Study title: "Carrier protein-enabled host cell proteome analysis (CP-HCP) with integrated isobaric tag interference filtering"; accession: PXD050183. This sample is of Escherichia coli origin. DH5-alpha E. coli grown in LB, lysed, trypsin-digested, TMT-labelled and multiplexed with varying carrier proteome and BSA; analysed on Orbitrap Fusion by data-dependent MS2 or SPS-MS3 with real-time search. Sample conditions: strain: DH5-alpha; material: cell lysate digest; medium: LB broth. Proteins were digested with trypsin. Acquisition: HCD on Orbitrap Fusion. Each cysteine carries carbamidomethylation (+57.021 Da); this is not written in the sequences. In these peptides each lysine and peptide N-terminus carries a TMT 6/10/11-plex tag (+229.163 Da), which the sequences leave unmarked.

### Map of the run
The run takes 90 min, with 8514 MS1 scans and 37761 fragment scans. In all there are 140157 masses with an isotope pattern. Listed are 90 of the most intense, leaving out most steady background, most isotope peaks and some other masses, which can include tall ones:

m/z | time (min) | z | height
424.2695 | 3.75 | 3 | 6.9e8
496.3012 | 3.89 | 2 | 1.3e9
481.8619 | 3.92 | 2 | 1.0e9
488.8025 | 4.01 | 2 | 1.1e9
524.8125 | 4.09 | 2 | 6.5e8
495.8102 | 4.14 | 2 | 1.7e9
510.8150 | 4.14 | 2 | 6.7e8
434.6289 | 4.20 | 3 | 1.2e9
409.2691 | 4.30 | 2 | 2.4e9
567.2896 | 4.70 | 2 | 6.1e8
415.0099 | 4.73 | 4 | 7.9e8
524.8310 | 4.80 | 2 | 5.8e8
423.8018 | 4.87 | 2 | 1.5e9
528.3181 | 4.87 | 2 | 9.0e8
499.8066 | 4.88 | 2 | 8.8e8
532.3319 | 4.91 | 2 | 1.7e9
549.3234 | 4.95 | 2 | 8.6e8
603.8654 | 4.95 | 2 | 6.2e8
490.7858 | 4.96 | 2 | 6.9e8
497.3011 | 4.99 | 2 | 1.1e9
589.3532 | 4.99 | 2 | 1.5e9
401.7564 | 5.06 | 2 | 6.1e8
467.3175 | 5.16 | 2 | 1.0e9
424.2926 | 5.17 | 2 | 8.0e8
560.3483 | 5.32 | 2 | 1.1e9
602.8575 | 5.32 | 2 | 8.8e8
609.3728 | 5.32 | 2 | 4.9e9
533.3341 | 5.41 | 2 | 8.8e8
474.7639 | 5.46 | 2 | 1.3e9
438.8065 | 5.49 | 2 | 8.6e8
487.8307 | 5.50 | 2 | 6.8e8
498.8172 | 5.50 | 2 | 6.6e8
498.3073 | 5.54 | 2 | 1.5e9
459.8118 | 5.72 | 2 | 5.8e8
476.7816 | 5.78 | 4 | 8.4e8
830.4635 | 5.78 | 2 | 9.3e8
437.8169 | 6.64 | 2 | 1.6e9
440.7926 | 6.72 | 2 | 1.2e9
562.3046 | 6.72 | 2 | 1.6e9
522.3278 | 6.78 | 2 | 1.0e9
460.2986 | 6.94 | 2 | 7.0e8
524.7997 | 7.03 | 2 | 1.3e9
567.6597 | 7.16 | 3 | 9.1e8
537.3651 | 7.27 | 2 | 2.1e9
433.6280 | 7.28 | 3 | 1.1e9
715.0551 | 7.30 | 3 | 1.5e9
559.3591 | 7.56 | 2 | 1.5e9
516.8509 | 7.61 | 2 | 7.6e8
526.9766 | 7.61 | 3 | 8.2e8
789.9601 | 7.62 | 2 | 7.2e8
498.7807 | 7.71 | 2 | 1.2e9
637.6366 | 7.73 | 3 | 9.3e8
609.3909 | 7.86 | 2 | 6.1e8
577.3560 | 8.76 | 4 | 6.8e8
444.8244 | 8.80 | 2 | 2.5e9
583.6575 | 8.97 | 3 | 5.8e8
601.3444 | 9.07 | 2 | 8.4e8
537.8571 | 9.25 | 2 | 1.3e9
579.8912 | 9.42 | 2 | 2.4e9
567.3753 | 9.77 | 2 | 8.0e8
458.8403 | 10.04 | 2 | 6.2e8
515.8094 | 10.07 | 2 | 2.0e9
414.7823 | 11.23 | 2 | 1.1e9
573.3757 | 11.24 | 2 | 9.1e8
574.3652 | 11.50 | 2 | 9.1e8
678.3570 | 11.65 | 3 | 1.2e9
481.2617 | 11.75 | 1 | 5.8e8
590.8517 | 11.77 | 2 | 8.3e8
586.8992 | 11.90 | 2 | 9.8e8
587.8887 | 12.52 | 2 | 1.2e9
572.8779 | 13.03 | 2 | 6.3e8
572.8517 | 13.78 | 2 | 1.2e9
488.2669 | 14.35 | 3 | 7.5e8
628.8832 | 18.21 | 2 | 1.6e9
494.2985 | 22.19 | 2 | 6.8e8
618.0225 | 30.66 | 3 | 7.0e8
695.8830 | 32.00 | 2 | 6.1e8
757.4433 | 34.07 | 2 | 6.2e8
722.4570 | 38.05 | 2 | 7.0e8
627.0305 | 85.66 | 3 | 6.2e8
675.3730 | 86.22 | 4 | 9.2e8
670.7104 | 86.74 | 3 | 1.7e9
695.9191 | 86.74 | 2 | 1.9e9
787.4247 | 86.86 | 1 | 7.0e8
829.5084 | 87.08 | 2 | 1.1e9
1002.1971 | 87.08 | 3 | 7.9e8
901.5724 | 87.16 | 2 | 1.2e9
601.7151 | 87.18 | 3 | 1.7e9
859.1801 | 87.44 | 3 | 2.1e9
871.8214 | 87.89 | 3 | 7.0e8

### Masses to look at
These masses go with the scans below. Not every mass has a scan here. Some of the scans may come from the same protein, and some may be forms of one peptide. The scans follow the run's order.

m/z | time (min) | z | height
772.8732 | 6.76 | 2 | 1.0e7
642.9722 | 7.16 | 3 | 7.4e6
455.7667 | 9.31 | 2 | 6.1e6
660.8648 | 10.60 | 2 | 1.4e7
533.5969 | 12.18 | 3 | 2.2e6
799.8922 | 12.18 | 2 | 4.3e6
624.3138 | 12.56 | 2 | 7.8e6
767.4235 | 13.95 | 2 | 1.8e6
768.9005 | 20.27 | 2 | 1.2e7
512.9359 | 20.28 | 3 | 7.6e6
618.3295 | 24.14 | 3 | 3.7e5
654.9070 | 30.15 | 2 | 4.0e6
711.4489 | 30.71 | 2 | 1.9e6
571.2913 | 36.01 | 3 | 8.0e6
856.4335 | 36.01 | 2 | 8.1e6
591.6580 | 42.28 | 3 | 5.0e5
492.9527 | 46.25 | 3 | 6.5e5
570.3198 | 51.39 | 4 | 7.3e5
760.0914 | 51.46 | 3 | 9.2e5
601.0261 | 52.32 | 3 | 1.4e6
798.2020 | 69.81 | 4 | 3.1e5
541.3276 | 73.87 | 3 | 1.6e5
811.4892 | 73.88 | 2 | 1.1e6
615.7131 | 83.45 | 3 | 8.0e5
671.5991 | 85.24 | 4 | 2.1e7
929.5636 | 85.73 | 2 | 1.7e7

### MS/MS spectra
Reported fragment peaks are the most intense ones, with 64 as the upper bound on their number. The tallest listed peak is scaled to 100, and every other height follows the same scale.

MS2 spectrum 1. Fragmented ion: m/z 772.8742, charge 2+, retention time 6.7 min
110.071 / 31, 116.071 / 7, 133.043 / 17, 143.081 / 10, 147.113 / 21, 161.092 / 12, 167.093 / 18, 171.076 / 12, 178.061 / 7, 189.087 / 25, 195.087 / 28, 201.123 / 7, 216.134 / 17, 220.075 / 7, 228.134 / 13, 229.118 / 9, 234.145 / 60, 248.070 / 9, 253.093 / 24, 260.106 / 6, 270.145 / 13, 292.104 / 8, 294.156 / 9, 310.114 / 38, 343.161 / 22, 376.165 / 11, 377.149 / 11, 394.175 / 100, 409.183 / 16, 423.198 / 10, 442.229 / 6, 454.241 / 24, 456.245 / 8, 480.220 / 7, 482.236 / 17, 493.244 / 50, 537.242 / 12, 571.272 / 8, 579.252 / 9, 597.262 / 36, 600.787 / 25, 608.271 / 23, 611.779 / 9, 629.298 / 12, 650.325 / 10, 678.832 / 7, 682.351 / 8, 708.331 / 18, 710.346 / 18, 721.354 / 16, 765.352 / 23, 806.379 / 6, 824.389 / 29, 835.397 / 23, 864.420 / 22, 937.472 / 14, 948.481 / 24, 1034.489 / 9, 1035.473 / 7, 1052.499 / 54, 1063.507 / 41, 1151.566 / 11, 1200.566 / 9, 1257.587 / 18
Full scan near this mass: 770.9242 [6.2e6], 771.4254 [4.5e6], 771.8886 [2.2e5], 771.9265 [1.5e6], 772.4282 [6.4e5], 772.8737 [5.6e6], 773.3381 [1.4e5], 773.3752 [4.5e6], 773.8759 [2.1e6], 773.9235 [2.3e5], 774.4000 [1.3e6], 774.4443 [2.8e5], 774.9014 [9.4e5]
Match: no reliable match

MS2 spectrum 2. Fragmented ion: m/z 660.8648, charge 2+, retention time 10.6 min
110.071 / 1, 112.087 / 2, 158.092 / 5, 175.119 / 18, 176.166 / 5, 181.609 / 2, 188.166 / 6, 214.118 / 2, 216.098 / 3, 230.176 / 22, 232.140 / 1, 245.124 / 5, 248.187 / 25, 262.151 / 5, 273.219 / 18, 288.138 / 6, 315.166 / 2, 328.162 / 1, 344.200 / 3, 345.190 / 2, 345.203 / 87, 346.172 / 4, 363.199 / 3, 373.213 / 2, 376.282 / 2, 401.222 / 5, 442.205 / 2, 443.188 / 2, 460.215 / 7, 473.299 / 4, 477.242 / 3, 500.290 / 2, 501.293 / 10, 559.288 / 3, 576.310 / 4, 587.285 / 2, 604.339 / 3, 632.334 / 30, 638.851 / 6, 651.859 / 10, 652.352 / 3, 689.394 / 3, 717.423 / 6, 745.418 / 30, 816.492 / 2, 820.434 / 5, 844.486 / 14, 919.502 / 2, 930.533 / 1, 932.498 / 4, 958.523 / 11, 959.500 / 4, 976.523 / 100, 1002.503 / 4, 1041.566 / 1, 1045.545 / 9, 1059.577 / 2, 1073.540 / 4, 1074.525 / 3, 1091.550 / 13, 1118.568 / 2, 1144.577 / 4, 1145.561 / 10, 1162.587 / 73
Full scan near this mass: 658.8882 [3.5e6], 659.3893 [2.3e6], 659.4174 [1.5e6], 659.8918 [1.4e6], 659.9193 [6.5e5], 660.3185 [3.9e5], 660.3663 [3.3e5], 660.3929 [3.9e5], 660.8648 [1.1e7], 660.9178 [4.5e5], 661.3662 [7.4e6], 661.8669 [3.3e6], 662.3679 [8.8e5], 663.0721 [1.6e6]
Match: N(deam)GVMIVNTSR
Assignment confidence: near certain, 99%
Competing matches: none
Protein: D-lactate dehydrogenase (ldhA, P52643)
Matched peaks: immonium R-NH3 (112.087), y1-NH3 (158.092), y1 (175.119), internal-VN (214.118), internal-NT (216.098), y2-NH3 (245.124), y2 (262.151), internal-GVM (288.138), internal-VNT (315.166), internal-VMI (344.200), y3-H2O (345.190), y3-NH3 (346.172), y3 (363.199), internal-GVMI (401.222), y4-NH3 (460.215), y4 (477.242), y5-NH3 (559.288), y5 (576.310), b4 (632.334), prec-H2O++ (651.859), prec-NH3++ (652.352), y6 (689.394), b5 (745.418), y7 (820.434), b6 (844.486), y8 (919.502), a7 (930.533), b7 (958.523), y9-NH3 (959.500), y9 (976.523), b8-H2O (1041.566), b8 (1059.577)

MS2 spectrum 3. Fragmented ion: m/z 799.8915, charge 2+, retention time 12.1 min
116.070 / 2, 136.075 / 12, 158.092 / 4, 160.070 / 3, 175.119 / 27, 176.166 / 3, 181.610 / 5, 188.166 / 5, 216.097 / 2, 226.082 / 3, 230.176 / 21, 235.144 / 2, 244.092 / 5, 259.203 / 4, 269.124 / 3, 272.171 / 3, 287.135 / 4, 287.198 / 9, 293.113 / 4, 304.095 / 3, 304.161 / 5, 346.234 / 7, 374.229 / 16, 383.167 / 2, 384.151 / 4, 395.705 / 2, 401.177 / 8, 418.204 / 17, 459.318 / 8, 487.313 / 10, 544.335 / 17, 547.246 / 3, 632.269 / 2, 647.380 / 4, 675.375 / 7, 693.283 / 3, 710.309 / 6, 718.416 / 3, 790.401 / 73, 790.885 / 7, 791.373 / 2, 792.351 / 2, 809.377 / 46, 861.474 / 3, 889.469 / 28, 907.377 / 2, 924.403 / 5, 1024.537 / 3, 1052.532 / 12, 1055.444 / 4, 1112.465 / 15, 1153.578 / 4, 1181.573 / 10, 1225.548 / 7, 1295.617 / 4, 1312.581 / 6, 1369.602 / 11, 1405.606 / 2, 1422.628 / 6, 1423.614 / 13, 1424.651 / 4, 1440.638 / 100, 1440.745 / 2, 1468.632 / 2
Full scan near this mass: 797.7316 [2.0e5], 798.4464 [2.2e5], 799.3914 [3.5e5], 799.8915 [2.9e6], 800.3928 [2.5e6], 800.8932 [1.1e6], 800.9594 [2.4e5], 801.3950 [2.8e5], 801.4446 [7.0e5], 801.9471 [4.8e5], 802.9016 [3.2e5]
Match: GSLGMDVYENER
Assignment confidence: near certain, 99%
Competing matches: none
Protein: D-lactate dehydrogenase (ldhA, P52643)
Matched peaks: immonium Y (136.075), y1-NH3 (158.092), y1 (175.119), internal-EN-CO (216.097), internal-EN-H2O (226.082), internal-EN (244.092), y2-NH3 (287.135), internal-YE (293.113), internal-GMD (304.095), y2 (304.161), y3-NH3 (401.177), y3 (418.204), y4 (547.246), b5 (675.375), y5-NH3 (693.283), y5 (710.309), b6 (790.401), prec-H2O++ (790.885), prec-NH3++ (791.373), y6-NH3 (792.351), y6 (809.377), a7 (861.474), b7 (889.469), y7-NH3 (907.377), y7 (924.403), a8 (1024.537), b8 (1052.532), y8 (1055.444), y9 (1112.465), a9 (1153.578), b9 (1181.573), y10 (1225.548), b10 (1295.617), y11 (1312.581), b11 (1424.651)

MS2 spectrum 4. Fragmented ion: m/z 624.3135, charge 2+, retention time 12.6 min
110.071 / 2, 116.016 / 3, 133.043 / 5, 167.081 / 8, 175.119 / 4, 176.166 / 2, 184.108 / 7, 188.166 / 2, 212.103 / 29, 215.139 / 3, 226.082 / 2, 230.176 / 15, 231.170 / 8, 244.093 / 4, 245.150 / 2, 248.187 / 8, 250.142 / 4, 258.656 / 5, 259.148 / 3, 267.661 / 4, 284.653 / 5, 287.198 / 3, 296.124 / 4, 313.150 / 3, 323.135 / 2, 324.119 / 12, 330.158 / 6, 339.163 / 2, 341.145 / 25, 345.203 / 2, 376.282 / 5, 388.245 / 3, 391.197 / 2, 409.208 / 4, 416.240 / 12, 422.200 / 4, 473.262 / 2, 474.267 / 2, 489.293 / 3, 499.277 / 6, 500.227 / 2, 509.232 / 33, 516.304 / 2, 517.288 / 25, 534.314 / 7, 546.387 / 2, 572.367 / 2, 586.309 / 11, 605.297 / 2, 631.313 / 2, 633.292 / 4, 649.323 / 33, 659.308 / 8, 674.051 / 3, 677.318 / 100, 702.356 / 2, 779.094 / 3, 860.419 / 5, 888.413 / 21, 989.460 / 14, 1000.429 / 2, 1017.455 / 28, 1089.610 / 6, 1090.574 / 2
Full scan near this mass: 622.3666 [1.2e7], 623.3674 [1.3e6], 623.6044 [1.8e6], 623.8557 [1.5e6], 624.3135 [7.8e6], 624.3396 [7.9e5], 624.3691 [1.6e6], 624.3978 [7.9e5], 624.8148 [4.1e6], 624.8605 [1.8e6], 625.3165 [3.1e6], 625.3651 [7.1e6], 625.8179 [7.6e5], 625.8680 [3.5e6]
Match: GETCPNELV
Assignment confidence: near certain, 99%
Competing matches: none
Protein: D-lactate dehydrogenase (ldhA, P52643)
Matched peaks: immonium C(cam) (133.043), y2 (231.170), b1 (287.198), internal-PNE-H2O (323.135), internal-PNE (341.145), a2 (388.245), b2 (416.240), y4 (474.267), a3 (489.293), b3-H2O (499.277), b3 (517.288), a4 (649.323), b4-H2O (659.308), b4 (677.318), a6 (860.419), b6 (888.413), a7 (989.460), b7-NH3 (1000.429), b7 (1017.455)

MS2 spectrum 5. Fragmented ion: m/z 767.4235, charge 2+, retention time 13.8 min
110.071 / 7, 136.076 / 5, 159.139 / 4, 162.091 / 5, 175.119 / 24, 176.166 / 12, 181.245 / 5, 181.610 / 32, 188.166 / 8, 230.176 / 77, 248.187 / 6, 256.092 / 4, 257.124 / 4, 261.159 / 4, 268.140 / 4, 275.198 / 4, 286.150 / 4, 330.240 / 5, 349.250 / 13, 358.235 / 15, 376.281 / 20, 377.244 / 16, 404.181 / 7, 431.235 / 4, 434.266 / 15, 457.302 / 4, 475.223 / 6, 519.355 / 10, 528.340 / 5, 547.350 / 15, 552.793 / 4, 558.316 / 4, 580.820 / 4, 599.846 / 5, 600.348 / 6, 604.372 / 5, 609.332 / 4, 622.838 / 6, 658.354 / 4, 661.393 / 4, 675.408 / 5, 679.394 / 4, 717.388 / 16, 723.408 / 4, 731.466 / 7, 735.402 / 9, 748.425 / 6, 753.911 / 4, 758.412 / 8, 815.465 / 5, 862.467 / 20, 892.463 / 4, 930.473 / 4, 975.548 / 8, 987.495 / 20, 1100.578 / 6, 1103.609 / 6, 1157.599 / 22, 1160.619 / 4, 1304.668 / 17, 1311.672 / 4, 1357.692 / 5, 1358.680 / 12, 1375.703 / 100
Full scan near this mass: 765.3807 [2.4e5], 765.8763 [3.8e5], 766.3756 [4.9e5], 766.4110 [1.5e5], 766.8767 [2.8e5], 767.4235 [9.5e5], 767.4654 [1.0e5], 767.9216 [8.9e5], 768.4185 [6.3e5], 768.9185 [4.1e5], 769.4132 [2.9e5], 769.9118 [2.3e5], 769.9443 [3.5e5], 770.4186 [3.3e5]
Match: FGIGGSNLQGAQR
Assignment confidence: near certain, 99%
Competing matches: none
Protein: tRNA pseudouridine synthase D (truD, Q57261)
Matched peaks: y1 (175.119), internal-QGA (257.124), y2-NH3 (286.150), a1 (349.250), b1 (377.244), y4 (431.235), b2 (434.266), a3 (519.355), b3 (547.350), b4 (604.372), b5 (661.393), b6 (748.425), prec-H2O++ (758.412), b7 (862.467), y9 (930.473), b8 (975.548), y10 (987.495), y11 (1100.578), b9 (1103.609), y12 (1157.599), b10 (1160.619)

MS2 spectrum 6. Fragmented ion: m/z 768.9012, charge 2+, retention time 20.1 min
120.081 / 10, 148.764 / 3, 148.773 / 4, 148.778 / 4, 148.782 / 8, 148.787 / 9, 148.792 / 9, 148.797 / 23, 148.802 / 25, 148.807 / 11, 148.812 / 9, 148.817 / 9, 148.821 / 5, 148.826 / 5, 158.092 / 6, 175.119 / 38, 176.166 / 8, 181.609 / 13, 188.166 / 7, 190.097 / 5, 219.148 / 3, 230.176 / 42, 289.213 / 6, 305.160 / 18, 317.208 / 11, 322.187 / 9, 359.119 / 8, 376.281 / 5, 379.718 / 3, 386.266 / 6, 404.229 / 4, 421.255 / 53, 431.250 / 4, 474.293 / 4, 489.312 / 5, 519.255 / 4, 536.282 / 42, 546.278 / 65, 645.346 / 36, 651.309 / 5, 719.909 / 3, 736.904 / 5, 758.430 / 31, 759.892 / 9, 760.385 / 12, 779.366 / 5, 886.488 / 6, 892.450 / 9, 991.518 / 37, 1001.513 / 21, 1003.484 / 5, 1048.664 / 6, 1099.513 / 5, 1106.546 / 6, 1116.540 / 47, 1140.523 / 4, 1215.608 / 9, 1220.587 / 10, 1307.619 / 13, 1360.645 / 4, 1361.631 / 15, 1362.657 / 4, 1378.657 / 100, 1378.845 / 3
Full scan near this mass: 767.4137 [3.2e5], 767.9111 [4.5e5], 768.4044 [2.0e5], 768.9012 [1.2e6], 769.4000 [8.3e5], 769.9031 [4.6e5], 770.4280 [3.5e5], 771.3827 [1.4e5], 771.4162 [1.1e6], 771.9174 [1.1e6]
Match: SNDVIQDDVFR
Assignment confidence: near certain, 99%
Competing matches: none
Protein: D-lactate dehydrogenase (ldhA, P52643)
Matched peaks: immonium F (120.081), y1-NH3 (158.092), y1 (175.119), y2-NH3 (305.160), y2 (322.187), internal-QDD (359.119), y3-NH3 (404.229), y3 (421.255), b2 (431.250), y4-NH3 (519.255), y4 (536.282), b3 (546.278), b4 (645.346), y5 (651.309), b5 (758.430), prec-H2O++ (759.892), prec-NH3++ (760.385), y6 (779.366), b6 (886.488), y7 (892.450), y8 (991.518), b7 (1001.513), b8-NH3 (1099.513), y9 (1106.546), b8 (1116.540), b9 (1215.608), y10 (1220.587), b10 (1362.657)

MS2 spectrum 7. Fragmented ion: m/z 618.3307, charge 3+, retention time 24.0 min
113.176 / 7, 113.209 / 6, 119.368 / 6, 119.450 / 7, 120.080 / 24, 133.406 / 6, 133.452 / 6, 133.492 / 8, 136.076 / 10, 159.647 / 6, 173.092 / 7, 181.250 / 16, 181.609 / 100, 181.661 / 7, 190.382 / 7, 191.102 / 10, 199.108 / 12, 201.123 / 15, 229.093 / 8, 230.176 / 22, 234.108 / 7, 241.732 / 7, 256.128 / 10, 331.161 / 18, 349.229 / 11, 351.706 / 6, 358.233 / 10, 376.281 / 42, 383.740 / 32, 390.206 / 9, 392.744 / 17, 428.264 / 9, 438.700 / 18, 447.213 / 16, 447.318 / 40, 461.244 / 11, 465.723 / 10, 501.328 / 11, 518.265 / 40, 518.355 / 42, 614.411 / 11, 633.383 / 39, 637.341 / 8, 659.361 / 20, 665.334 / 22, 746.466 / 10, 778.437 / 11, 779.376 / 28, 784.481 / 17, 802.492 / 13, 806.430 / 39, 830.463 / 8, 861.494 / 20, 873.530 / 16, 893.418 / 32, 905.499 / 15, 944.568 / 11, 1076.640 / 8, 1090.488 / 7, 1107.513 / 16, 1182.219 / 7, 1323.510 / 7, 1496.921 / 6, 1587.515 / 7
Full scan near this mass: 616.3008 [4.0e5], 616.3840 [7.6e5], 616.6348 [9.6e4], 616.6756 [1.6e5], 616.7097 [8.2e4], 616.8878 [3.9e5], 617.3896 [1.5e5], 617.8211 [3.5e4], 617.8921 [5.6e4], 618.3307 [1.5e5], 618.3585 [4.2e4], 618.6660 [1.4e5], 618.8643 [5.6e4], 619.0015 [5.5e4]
Match: CAGFNNVDLDAAK
Assignment confidence: near certain, 99%
Competing matches: none
Protein: D-lactate dehydrogenase (ldhA, P52643)
Matched peaks: immonium F (120.080), y1 (376.281), b1 (390.206), y2 (447.318), b2 (461.244), y3-NH3 (501.328), b3 (518.265), y3 (518.355), y4 (633.383), a4 (637.341), y10-H2O++ (659.361), b4 (665.334), y5 (746.466), b5 (779.376), y6 (861.494), b6 (893.418), b8-NH3 (1090.488), b8 (1107.513)

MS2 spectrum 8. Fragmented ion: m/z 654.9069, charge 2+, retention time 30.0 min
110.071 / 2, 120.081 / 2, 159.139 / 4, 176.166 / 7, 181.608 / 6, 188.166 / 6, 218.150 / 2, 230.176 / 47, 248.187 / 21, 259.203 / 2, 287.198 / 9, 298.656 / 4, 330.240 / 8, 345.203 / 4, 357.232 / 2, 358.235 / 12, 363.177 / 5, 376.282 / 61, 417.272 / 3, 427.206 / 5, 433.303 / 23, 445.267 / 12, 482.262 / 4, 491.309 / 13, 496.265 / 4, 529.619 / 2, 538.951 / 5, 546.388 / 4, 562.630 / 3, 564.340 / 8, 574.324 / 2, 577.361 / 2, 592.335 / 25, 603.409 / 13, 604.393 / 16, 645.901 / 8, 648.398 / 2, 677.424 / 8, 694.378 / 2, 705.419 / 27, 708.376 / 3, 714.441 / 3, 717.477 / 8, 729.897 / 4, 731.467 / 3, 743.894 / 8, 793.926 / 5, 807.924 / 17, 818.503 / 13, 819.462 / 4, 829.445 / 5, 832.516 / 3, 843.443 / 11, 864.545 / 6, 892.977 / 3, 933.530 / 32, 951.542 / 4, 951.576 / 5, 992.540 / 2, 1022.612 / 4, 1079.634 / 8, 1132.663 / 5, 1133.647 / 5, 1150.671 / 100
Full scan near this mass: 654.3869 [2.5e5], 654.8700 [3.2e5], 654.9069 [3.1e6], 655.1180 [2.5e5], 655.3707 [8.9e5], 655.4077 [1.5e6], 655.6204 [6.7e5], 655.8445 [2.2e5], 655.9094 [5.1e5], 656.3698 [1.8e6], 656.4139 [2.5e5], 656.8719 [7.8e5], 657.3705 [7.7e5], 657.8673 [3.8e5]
Match: GASFIIDK
Assignment confidence: near certain, 99%
Competing matches: none
Protein: D-allose-binding periplasmic protein (alsB, P39265)
Matched peaks: immonium F (120.081), a1 (259.203), b1 (287.198), a2 (330.240), b2 (358.235), y1 (376.282), a3 (417.272), b3 (445.267), y2 (491.309), a4 (564.340), b4-H2O (574.324), b4 (592.335), y3 (604.393), prec-H2O++ (645.901), a5 (677.424), b5 (705.419), y4 (717.477), b6 (818.503), y5 (864.545), b7 (933.530), y6 (951.576), y7 (1022.612)

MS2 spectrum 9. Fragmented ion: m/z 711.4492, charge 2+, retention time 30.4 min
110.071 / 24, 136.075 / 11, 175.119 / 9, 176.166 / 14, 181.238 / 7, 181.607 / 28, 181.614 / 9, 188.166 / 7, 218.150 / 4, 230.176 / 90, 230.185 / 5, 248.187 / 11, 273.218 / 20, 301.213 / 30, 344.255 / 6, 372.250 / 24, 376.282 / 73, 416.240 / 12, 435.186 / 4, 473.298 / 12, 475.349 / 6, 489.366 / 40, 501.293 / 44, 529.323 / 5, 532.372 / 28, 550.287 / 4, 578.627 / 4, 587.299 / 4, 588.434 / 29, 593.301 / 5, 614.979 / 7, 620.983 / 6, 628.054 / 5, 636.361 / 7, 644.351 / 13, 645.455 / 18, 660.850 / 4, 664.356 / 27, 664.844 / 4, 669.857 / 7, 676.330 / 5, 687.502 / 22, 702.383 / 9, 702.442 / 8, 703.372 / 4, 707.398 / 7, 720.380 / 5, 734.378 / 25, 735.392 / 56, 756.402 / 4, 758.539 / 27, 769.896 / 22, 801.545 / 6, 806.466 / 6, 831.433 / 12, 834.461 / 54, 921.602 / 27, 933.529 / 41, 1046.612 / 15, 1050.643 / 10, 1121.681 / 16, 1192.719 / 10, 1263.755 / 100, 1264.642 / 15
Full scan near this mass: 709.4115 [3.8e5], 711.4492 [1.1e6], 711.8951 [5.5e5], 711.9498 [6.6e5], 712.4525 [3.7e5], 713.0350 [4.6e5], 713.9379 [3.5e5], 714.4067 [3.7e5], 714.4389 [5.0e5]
Match: AAEYAVVLK
Assignment confidence: near certain, 99%
Competing matches: none
Protein: D-allose-binding periplasmic protein (alsB, P39265)
Matched peaks: immonium Y (136.075), a1 (273.218), b1 (301.213), y4++ (344.255), b2 (372.250), y1 (376.282), a3 (473.298), y2 (489.366), b3 (501.293), y3 (588.434), a4 (636.361), b4 (664.356), y4 (687.502), prec-H2O++ (702.442), a5 (707.398), b5 (735.392), y5 (758.539), a6 (806.466), b6 (834.461), y6 (921.602), b7 (933.529), b8 (1046.612), y7 (1050.643), y8 (1121.681)

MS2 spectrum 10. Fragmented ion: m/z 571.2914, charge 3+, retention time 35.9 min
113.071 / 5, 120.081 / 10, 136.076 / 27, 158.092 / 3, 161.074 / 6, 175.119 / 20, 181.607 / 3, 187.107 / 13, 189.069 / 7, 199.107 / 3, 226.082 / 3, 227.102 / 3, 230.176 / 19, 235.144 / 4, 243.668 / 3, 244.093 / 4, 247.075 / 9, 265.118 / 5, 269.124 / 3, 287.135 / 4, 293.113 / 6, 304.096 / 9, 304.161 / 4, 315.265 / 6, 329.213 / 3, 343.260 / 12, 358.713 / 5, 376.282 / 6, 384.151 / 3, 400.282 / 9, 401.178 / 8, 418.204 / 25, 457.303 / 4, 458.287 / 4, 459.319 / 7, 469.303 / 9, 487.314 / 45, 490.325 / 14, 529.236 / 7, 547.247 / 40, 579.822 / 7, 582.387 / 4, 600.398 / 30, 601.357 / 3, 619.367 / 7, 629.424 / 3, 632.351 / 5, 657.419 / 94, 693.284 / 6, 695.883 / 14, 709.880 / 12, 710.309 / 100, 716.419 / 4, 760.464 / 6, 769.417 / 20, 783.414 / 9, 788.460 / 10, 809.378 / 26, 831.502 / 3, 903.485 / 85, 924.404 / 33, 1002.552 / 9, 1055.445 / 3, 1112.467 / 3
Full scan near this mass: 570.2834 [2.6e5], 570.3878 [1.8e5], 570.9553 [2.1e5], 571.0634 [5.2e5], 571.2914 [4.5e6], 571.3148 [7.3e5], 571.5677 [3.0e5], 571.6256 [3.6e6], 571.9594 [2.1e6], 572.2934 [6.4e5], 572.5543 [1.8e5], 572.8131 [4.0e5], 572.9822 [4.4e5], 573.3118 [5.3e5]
Against scan 3, this peptide measures about 113.08 Da heavier. Recurring here: that scan's y2, y3, y4, y5, y6, y7, y8 and y9. Moved by the same mass: that scan's b5 to 788.460 (b6 here), b6 to 903.485 (b7 here), b7 to 1002.552 (b8 here).
Match: IGSLGMDVYENER
Assignment confidence: near certain, 99%
Competing matches: none
Protein: D-lactate dehydrogenase (ldhA, P52643)
Matched peaks: immonium Y (136.076), y1-NH3 (158.092), internal-GM-CO (161.074), y1 (175.119), internal-GM (189.069), internal-EN-H2O (226.082), internal-EN (244.093), internal-MD (247.075), internal-YE-CO (265.118), y2-NH3 (287.135), internal-YE (293.113), internal-GMD (304.096), y2 (304.161), y3-NH3 (401.178), y3 (418.204), y4-H2O (529.236), y4 (547.247), b4 (600.398), b5 (657.419), y5-NH3 (693.284), y5 (710.309), b6 (788.460), y6 (809.378), b7 (903.485), y7 (924.404), b8 (1002.552), y8 (1055.445), y9 (1112.467)

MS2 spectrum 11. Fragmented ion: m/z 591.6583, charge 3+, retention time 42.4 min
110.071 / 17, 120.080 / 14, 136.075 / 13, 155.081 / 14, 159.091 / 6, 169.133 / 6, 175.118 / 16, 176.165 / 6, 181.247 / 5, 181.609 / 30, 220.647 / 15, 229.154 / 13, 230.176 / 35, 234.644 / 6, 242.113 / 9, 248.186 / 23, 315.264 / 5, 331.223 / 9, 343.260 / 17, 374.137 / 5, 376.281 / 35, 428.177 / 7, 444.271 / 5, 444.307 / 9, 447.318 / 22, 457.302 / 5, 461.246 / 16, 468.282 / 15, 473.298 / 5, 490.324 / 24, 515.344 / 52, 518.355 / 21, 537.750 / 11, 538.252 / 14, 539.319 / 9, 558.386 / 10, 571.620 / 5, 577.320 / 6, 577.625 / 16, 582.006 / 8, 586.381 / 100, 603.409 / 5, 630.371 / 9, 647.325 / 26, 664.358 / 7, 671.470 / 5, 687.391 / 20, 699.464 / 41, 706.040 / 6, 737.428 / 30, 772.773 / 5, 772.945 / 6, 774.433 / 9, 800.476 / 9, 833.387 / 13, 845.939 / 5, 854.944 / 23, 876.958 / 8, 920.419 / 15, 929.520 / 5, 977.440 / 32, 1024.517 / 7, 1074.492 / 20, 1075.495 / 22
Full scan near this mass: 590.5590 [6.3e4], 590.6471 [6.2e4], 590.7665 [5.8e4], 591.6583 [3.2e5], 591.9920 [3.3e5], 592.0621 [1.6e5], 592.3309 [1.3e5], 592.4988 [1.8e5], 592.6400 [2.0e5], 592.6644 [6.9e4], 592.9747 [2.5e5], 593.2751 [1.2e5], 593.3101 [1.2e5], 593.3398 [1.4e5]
Match: ITAALPGSGEWGTQR
Assignment confidence: near certain, 99%
Competing matches: none
Protein: tRNA pseudouridine synthase D (truD, Q57261)
Matched peaks: immonium W (159.091), y1 (175.118), internal-PGS (242.113), internal-PGSGE (428.177), y4 (461.246), b3 (515.344), y10++ (537.750), y10++ isotope (538.252), b4 (586.381), y5 (647.325), b5 (699.464), y7 (833.387), y8 (920.419), y9 (977.440), y10 (1074.492), y10 isotope (1075.495)

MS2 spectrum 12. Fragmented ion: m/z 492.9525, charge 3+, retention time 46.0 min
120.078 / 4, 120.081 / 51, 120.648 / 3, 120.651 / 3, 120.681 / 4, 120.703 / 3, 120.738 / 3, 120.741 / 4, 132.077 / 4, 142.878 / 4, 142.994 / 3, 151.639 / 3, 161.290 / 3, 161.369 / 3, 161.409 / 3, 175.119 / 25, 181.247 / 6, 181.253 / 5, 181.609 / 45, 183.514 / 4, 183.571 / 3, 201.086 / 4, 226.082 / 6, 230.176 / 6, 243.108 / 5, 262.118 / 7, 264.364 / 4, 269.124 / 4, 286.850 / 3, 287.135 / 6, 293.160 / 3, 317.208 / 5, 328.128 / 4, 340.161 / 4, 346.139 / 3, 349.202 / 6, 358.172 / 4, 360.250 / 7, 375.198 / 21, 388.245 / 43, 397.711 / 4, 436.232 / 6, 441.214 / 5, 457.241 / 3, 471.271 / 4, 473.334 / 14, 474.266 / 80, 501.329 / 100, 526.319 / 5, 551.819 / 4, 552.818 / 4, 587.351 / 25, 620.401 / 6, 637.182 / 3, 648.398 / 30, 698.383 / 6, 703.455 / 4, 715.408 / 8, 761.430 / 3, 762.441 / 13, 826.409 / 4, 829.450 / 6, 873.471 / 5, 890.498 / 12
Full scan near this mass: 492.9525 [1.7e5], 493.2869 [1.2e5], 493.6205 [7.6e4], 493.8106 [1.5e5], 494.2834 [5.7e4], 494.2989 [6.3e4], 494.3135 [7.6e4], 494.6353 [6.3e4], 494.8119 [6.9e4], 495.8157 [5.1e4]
Match: SALFNQIVAER
Assignment confidence: near certain, 99%
Competing matches: none
Protein: tRNA pseudouridine synthase D (truD, Q57261)
Matched peaks: immonium F (120.081), y1 (175.119), internal-AE (201.086), internal-NQ (243.108), internal-FN (262.118), y2-NH3 (287.135), b1 (317.208), y6-H2O++ (349.202), y3-NH3 (358.172), a2 (360.250), y3 (375.198), b2 (388.245), y4-NH3 (457.241), a3 (473.334), y4 (474.266), b3 (501.329), y5 (587.351), a4 (620.401), b4 (648.398), y6-NH3 (698.383), y6 (715.408), b5 (762.441), y7 (829.450), b6-NH3 (873.471), b6 (890.498)

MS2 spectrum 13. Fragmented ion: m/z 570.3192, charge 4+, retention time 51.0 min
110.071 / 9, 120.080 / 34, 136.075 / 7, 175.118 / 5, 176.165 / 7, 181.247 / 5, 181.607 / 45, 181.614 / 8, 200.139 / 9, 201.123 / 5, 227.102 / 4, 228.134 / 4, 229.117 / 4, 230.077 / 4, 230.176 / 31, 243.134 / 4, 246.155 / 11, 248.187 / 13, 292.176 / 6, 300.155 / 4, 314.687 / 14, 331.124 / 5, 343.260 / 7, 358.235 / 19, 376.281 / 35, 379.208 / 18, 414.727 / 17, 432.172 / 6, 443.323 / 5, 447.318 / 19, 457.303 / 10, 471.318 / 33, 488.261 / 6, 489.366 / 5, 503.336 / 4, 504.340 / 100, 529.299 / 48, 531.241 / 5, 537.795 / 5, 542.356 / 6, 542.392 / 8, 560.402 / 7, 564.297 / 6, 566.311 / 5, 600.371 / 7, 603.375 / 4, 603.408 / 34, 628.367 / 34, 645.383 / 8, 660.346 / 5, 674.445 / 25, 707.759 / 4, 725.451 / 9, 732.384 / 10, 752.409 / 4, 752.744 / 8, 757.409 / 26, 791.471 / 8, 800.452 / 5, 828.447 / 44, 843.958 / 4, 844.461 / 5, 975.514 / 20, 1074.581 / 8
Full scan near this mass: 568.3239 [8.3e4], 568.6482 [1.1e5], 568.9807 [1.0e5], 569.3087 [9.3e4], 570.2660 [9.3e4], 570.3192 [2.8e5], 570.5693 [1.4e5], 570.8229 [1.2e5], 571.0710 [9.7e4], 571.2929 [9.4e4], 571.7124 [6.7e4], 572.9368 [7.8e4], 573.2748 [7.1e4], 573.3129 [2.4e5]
Match: AGGNVEAFVTTDNVAVGAK
Assignment confidence: near certain, 99%
Competing matches: none
Protein: D-allose-binding periplasmic protein (alsB, P39265)
Matched peaks: immonium F (120.080), internal-DN (230.077), internal-VEA (300.155), b2 (358.235), y1 (376.281), y2 (447.318), y3 (504.340), b4 (529.299), a5 (600.371), y4 (603.408), b5 (628.367), y5 (674.445), b6 (757.409), a7 (800.452), b7 (828.447), b8 (975.514), b9 (1074.581)

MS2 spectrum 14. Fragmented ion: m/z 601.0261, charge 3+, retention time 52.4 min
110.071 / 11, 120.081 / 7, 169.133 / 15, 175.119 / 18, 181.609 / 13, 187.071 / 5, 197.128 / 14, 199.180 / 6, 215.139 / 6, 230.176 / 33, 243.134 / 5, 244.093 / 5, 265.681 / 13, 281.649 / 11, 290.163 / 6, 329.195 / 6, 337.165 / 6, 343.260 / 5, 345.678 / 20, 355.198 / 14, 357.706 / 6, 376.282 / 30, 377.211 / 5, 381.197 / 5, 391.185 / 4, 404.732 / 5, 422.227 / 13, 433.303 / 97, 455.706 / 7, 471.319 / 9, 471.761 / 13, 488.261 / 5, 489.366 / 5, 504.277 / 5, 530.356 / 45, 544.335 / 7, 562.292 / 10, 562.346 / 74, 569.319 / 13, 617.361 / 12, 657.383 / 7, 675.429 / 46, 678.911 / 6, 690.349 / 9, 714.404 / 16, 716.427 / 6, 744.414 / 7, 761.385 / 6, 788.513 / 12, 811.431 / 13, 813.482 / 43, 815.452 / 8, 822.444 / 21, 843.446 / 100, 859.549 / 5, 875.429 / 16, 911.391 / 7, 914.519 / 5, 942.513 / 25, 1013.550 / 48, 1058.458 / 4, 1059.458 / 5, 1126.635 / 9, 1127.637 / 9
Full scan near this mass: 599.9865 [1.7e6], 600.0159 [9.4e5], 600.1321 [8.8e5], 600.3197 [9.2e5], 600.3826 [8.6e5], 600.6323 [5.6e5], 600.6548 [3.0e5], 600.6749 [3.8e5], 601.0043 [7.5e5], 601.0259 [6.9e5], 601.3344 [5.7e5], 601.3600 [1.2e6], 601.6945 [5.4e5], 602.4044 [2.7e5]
Match: LGAEGGEVAIIEGK
Assignment confidence: near certain, 99%
Competing matches: none
Protein: D-allose-binding periplasmic protein (alsB, P39265)
Matched peaks: internal-EG (187.071), internal-IE-CO (215.139), internal-IE (243.134), internal-EGG (244.093), b1 (343.260), y1 (376.282), y2 (433.303), b3 (471.319), y8++ (544.335), y3 (562.346), b5 (657.383), y4 (675.429), b6 (714.404), y5 (788.513), a7 (815.452), b7 (843.446), y6 (859.549), a8 (914.519), b8 (942.513), b9 (1013.550), b10 (1126.635), b10 isotope (1127.637)
Probable second peptide in the scan: M(ox)ANQANIPVITLDR/3 at m/z 601.01, with y1 (175.119), b3 (562.292), b4 (690.349), b5 (761.385), b6 (875.429)

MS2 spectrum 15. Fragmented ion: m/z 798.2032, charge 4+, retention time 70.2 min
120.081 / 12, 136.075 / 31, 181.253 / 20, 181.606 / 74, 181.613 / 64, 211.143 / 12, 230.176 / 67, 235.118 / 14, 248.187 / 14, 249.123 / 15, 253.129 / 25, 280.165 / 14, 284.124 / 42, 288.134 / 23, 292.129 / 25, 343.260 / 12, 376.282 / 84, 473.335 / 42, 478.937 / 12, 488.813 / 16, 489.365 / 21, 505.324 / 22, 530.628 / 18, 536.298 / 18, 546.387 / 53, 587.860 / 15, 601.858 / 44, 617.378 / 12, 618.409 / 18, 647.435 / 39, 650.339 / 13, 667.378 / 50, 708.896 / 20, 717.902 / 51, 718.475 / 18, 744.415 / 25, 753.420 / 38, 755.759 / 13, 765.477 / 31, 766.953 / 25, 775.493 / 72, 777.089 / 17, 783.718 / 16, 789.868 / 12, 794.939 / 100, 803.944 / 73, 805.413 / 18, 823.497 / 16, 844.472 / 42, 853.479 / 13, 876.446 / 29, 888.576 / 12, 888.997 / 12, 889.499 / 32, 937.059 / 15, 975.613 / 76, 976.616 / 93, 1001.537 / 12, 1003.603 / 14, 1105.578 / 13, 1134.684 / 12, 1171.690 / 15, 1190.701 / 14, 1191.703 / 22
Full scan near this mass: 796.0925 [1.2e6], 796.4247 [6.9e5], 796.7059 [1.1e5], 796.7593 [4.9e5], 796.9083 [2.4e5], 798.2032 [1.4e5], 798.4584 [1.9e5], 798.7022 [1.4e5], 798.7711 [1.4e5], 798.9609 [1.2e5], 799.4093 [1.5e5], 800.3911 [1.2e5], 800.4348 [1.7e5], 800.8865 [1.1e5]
Match: KMVEAGQMTATVAQNPADIGATGLK
Assignment confidence: near certain, 99%
Competing matches: none
Protein: D-allose-binding periplasmic protein (alsB, P39265)
Matched peaks: internal-PAD (284.124), y1 (376.282), y2 (489.365), y3 (546.387), b7++ (601.858), y4 (647.435), b8++ (667.378), b9-H2O++ (708.896), b9++ (717.902), b2 (718.475), b10-H2O++ (744.415), b10++ (753.420), y6 (775.493), b11-H2O++ (794.939), b11++ (803.944), b12-H2O++ (844.472), b12++ (853.479), y7 (888.576), b13++ (888.997), b15-NH3++ (1001.537), y8 (1003.603), y10 (1171.690)

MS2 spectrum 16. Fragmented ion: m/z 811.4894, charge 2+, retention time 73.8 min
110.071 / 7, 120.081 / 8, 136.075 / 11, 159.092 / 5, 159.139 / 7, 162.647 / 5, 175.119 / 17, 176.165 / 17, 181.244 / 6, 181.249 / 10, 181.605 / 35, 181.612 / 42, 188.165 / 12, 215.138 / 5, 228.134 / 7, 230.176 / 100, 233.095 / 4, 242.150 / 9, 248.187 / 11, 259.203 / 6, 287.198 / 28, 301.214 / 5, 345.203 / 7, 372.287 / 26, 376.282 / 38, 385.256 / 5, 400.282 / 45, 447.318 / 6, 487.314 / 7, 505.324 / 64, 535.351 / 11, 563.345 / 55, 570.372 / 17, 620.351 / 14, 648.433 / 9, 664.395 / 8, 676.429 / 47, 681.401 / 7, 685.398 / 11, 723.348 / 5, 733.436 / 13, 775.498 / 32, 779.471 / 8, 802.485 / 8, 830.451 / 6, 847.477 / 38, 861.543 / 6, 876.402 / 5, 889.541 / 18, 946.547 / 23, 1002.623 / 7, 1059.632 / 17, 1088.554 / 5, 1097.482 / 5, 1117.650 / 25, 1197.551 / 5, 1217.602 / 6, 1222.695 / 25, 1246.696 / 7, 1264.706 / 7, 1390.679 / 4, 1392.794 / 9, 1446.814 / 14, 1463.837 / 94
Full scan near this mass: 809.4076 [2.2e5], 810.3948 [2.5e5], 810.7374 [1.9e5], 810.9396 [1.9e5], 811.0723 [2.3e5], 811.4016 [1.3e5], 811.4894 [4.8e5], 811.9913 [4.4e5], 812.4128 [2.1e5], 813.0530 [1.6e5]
Match: GIYLVNLDEK
Assignment confidence: near certain, 99%
Competing matches: none
Protein: D-allose-binding periplasmic protein (alsB, P39265)
Matched peaks: immonium Y (136.075), internal-NL (228.134), a1 (259.203), b1 (287.198), a2 (372.287), y1 (376.282), b2 (400.282), y2-H2O (487.314), y2 (505.324), a3 (535.351), b3 (563.345), y3 (620.351), a4 (648.433), b4 (676.429), y4 (733.436), b5 (775.498), prec-H2O++ (802.485), y5-NH3 (830.451), y5 (847.477), a6 (861.543), b6 (889.541), y6 (946.547), b7 (1002.623), y7 (1059.632), b8 (1117.650), y8 (1222.695), b9 (1246.696)

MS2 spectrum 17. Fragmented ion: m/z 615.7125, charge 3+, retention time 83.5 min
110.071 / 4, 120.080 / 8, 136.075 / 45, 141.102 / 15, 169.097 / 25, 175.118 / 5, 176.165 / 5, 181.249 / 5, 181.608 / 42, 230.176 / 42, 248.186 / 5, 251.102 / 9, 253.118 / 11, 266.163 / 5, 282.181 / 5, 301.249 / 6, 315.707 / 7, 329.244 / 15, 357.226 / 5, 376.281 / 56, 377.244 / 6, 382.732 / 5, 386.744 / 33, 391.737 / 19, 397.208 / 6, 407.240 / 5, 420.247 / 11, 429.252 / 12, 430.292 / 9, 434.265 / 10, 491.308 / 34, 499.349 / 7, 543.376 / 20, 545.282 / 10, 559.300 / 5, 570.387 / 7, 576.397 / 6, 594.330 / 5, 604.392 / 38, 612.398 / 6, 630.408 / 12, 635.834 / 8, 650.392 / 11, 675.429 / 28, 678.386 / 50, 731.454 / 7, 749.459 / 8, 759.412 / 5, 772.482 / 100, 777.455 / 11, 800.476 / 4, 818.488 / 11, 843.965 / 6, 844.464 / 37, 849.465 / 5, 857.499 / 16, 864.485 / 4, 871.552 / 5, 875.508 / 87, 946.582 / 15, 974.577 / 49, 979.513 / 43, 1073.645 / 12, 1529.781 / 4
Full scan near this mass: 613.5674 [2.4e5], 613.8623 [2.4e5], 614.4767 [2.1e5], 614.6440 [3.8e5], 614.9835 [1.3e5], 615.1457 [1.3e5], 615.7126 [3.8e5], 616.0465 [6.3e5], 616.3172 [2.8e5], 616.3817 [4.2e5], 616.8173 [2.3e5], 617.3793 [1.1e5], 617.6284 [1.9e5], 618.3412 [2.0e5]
Match: VTLSTSGVVPALDK
Assignment confidence: near certain, 99%
Competing matches: none
Protein: Dual-specificity RNA methyltransferase RlmN (rlmN, Q8XAA4)
Matched peaks: internal-PA-CO (141.102), internal-PA (169.097), internal-PAL (282.181), a1 (301.249), b1 (329.244), y1 (376.281), y5++ (386.744), b2 (430.292), y2 (491.308), b3 (543.376), y3 (604.392), b4-H2O (612.398), b4 (630.408), y4 (675.429), b5 (731.454), y5 (772.482), b6-H2O (800.476), b6 (818.488), b7-H2O (857.499), y6 (871.552), b7 (875.508), a8 (946.582), b8 (974.577), b9 (1073.645)

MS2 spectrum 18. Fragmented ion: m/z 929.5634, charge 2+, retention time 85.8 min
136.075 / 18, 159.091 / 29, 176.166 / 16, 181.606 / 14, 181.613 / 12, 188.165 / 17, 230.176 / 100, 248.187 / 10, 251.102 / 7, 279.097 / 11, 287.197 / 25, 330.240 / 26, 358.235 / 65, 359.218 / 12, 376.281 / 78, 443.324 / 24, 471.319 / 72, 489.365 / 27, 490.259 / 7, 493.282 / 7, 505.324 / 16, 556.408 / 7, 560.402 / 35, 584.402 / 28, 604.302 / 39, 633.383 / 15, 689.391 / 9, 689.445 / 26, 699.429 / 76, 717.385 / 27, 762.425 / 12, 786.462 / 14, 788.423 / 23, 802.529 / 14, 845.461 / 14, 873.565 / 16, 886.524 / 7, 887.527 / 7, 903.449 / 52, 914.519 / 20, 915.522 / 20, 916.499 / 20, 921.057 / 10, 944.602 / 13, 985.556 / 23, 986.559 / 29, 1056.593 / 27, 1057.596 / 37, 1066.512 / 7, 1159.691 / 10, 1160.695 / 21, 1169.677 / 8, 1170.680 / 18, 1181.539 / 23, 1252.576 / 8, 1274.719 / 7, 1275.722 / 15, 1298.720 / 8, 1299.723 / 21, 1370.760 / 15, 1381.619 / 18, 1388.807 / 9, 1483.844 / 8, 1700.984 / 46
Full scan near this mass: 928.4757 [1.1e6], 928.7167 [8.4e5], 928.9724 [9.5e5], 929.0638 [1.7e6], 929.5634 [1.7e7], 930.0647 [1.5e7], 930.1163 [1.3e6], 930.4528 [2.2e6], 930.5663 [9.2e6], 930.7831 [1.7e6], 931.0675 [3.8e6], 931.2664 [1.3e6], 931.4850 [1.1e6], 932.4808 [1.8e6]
Match: GALIDSQAAIEALK
Assignment confidence: near certain, 99%
Competing matches: none
Protein: D-lactate dehydrogenase (ldhA, P52643)
Matched peaks: b1 (287.197), a2 (330.240), b2 (358.235), y1 (376.281), a3 (443.324), b3 (471.319), y2 (489.365), a4 (556.408), y3 (560.402), b4 (584.402), y4 (689.445), b5 (699.429), b6 (786.462), y5 (802.529), y6 (873.565), a7 (886.524), a7 isotope (887.527), b7 (914.519), b7 isotope (915.522), prec-NH3++ (921.057), y7 (944.602), b8 (985.556), b9 (1056.593), y9 (1159.691), b10 (1169.677), y10 (1274.719), b11 (1298.720), y11-NH3 (1370.760), y12-NH3 (1483.844)

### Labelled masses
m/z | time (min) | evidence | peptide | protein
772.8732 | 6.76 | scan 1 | unassigned | -
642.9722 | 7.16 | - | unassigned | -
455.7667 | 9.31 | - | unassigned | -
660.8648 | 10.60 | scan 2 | N(deam)GVMIVNTSR | ldhA
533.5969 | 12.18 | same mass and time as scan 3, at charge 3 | GSLGMDVYENER | ldhA
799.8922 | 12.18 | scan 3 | GSLGMDVYENER | ldhA
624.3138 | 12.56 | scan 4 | GETCPNELV | ldhA
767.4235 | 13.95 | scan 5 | FGIGGSNLQGAQR | truD
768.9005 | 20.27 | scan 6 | SNDVIQDDVFR | ldhA
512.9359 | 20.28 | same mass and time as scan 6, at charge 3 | SNDVIQDDVFR | ldhA
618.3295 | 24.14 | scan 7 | CAGFNNVDLDAAK | ldhA
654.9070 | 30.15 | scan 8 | GASFIIDK | alsB
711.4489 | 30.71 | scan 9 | AAEYAVVLK | alsB
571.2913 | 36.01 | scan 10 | IGSLGMDVYENER | ldhA
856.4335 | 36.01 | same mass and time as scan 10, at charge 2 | IGSLGMDVYENER | ldhA
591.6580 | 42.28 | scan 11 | ITAALPGSGEWGTQR | truD
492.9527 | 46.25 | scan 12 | SALFNQIVAER | truD
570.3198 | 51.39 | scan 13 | AGGNVEAFVTTDNVAVGAK | alsB
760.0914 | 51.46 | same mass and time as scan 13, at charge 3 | AGGNVEAFVTTDNVAVGAK | alsB
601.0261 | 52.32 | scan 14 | LGAEGGEVAIIEGK | alsB
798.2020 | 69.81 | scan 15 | KMVEAGQMTATVAQNPADIGATGLK | alsB
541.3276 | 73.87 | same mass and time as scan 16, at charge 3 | GIYLVNLDEK | alsB
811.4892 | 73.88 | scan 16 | GIYLVNLDEK | alsB
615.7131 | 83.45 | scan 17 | VTLSTSGVVPALDK | rlmN
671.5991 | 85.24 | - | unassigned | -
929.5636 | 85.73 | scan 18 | GALIDSQAAIEALK | ldhA

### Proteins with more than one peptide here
- Scans 2, 3, 4, 6, 7, 10 and 18: 7 peptides of D-lactate dehydrogenase (ldhA, P52643). These scans cover residues 76-88, 225-248, 252-264, 272-282 and 321-329 of its 329 residues.
- Scans 5, 11 and 12: 3 peptides of tRNA pseudouridine synthase D (truD, Q57261). These scans cover residues 165-177, 200-210 and 255-269 of its 349 residues.
- Scans 8, 9, 13, 14, 15 and 16: 6 peptides of D-allose-binding periplasmic protein (alsB, P39265). These scans cover residues 24-32, 107-116, 125-165 and 257-281 of its 311 residues.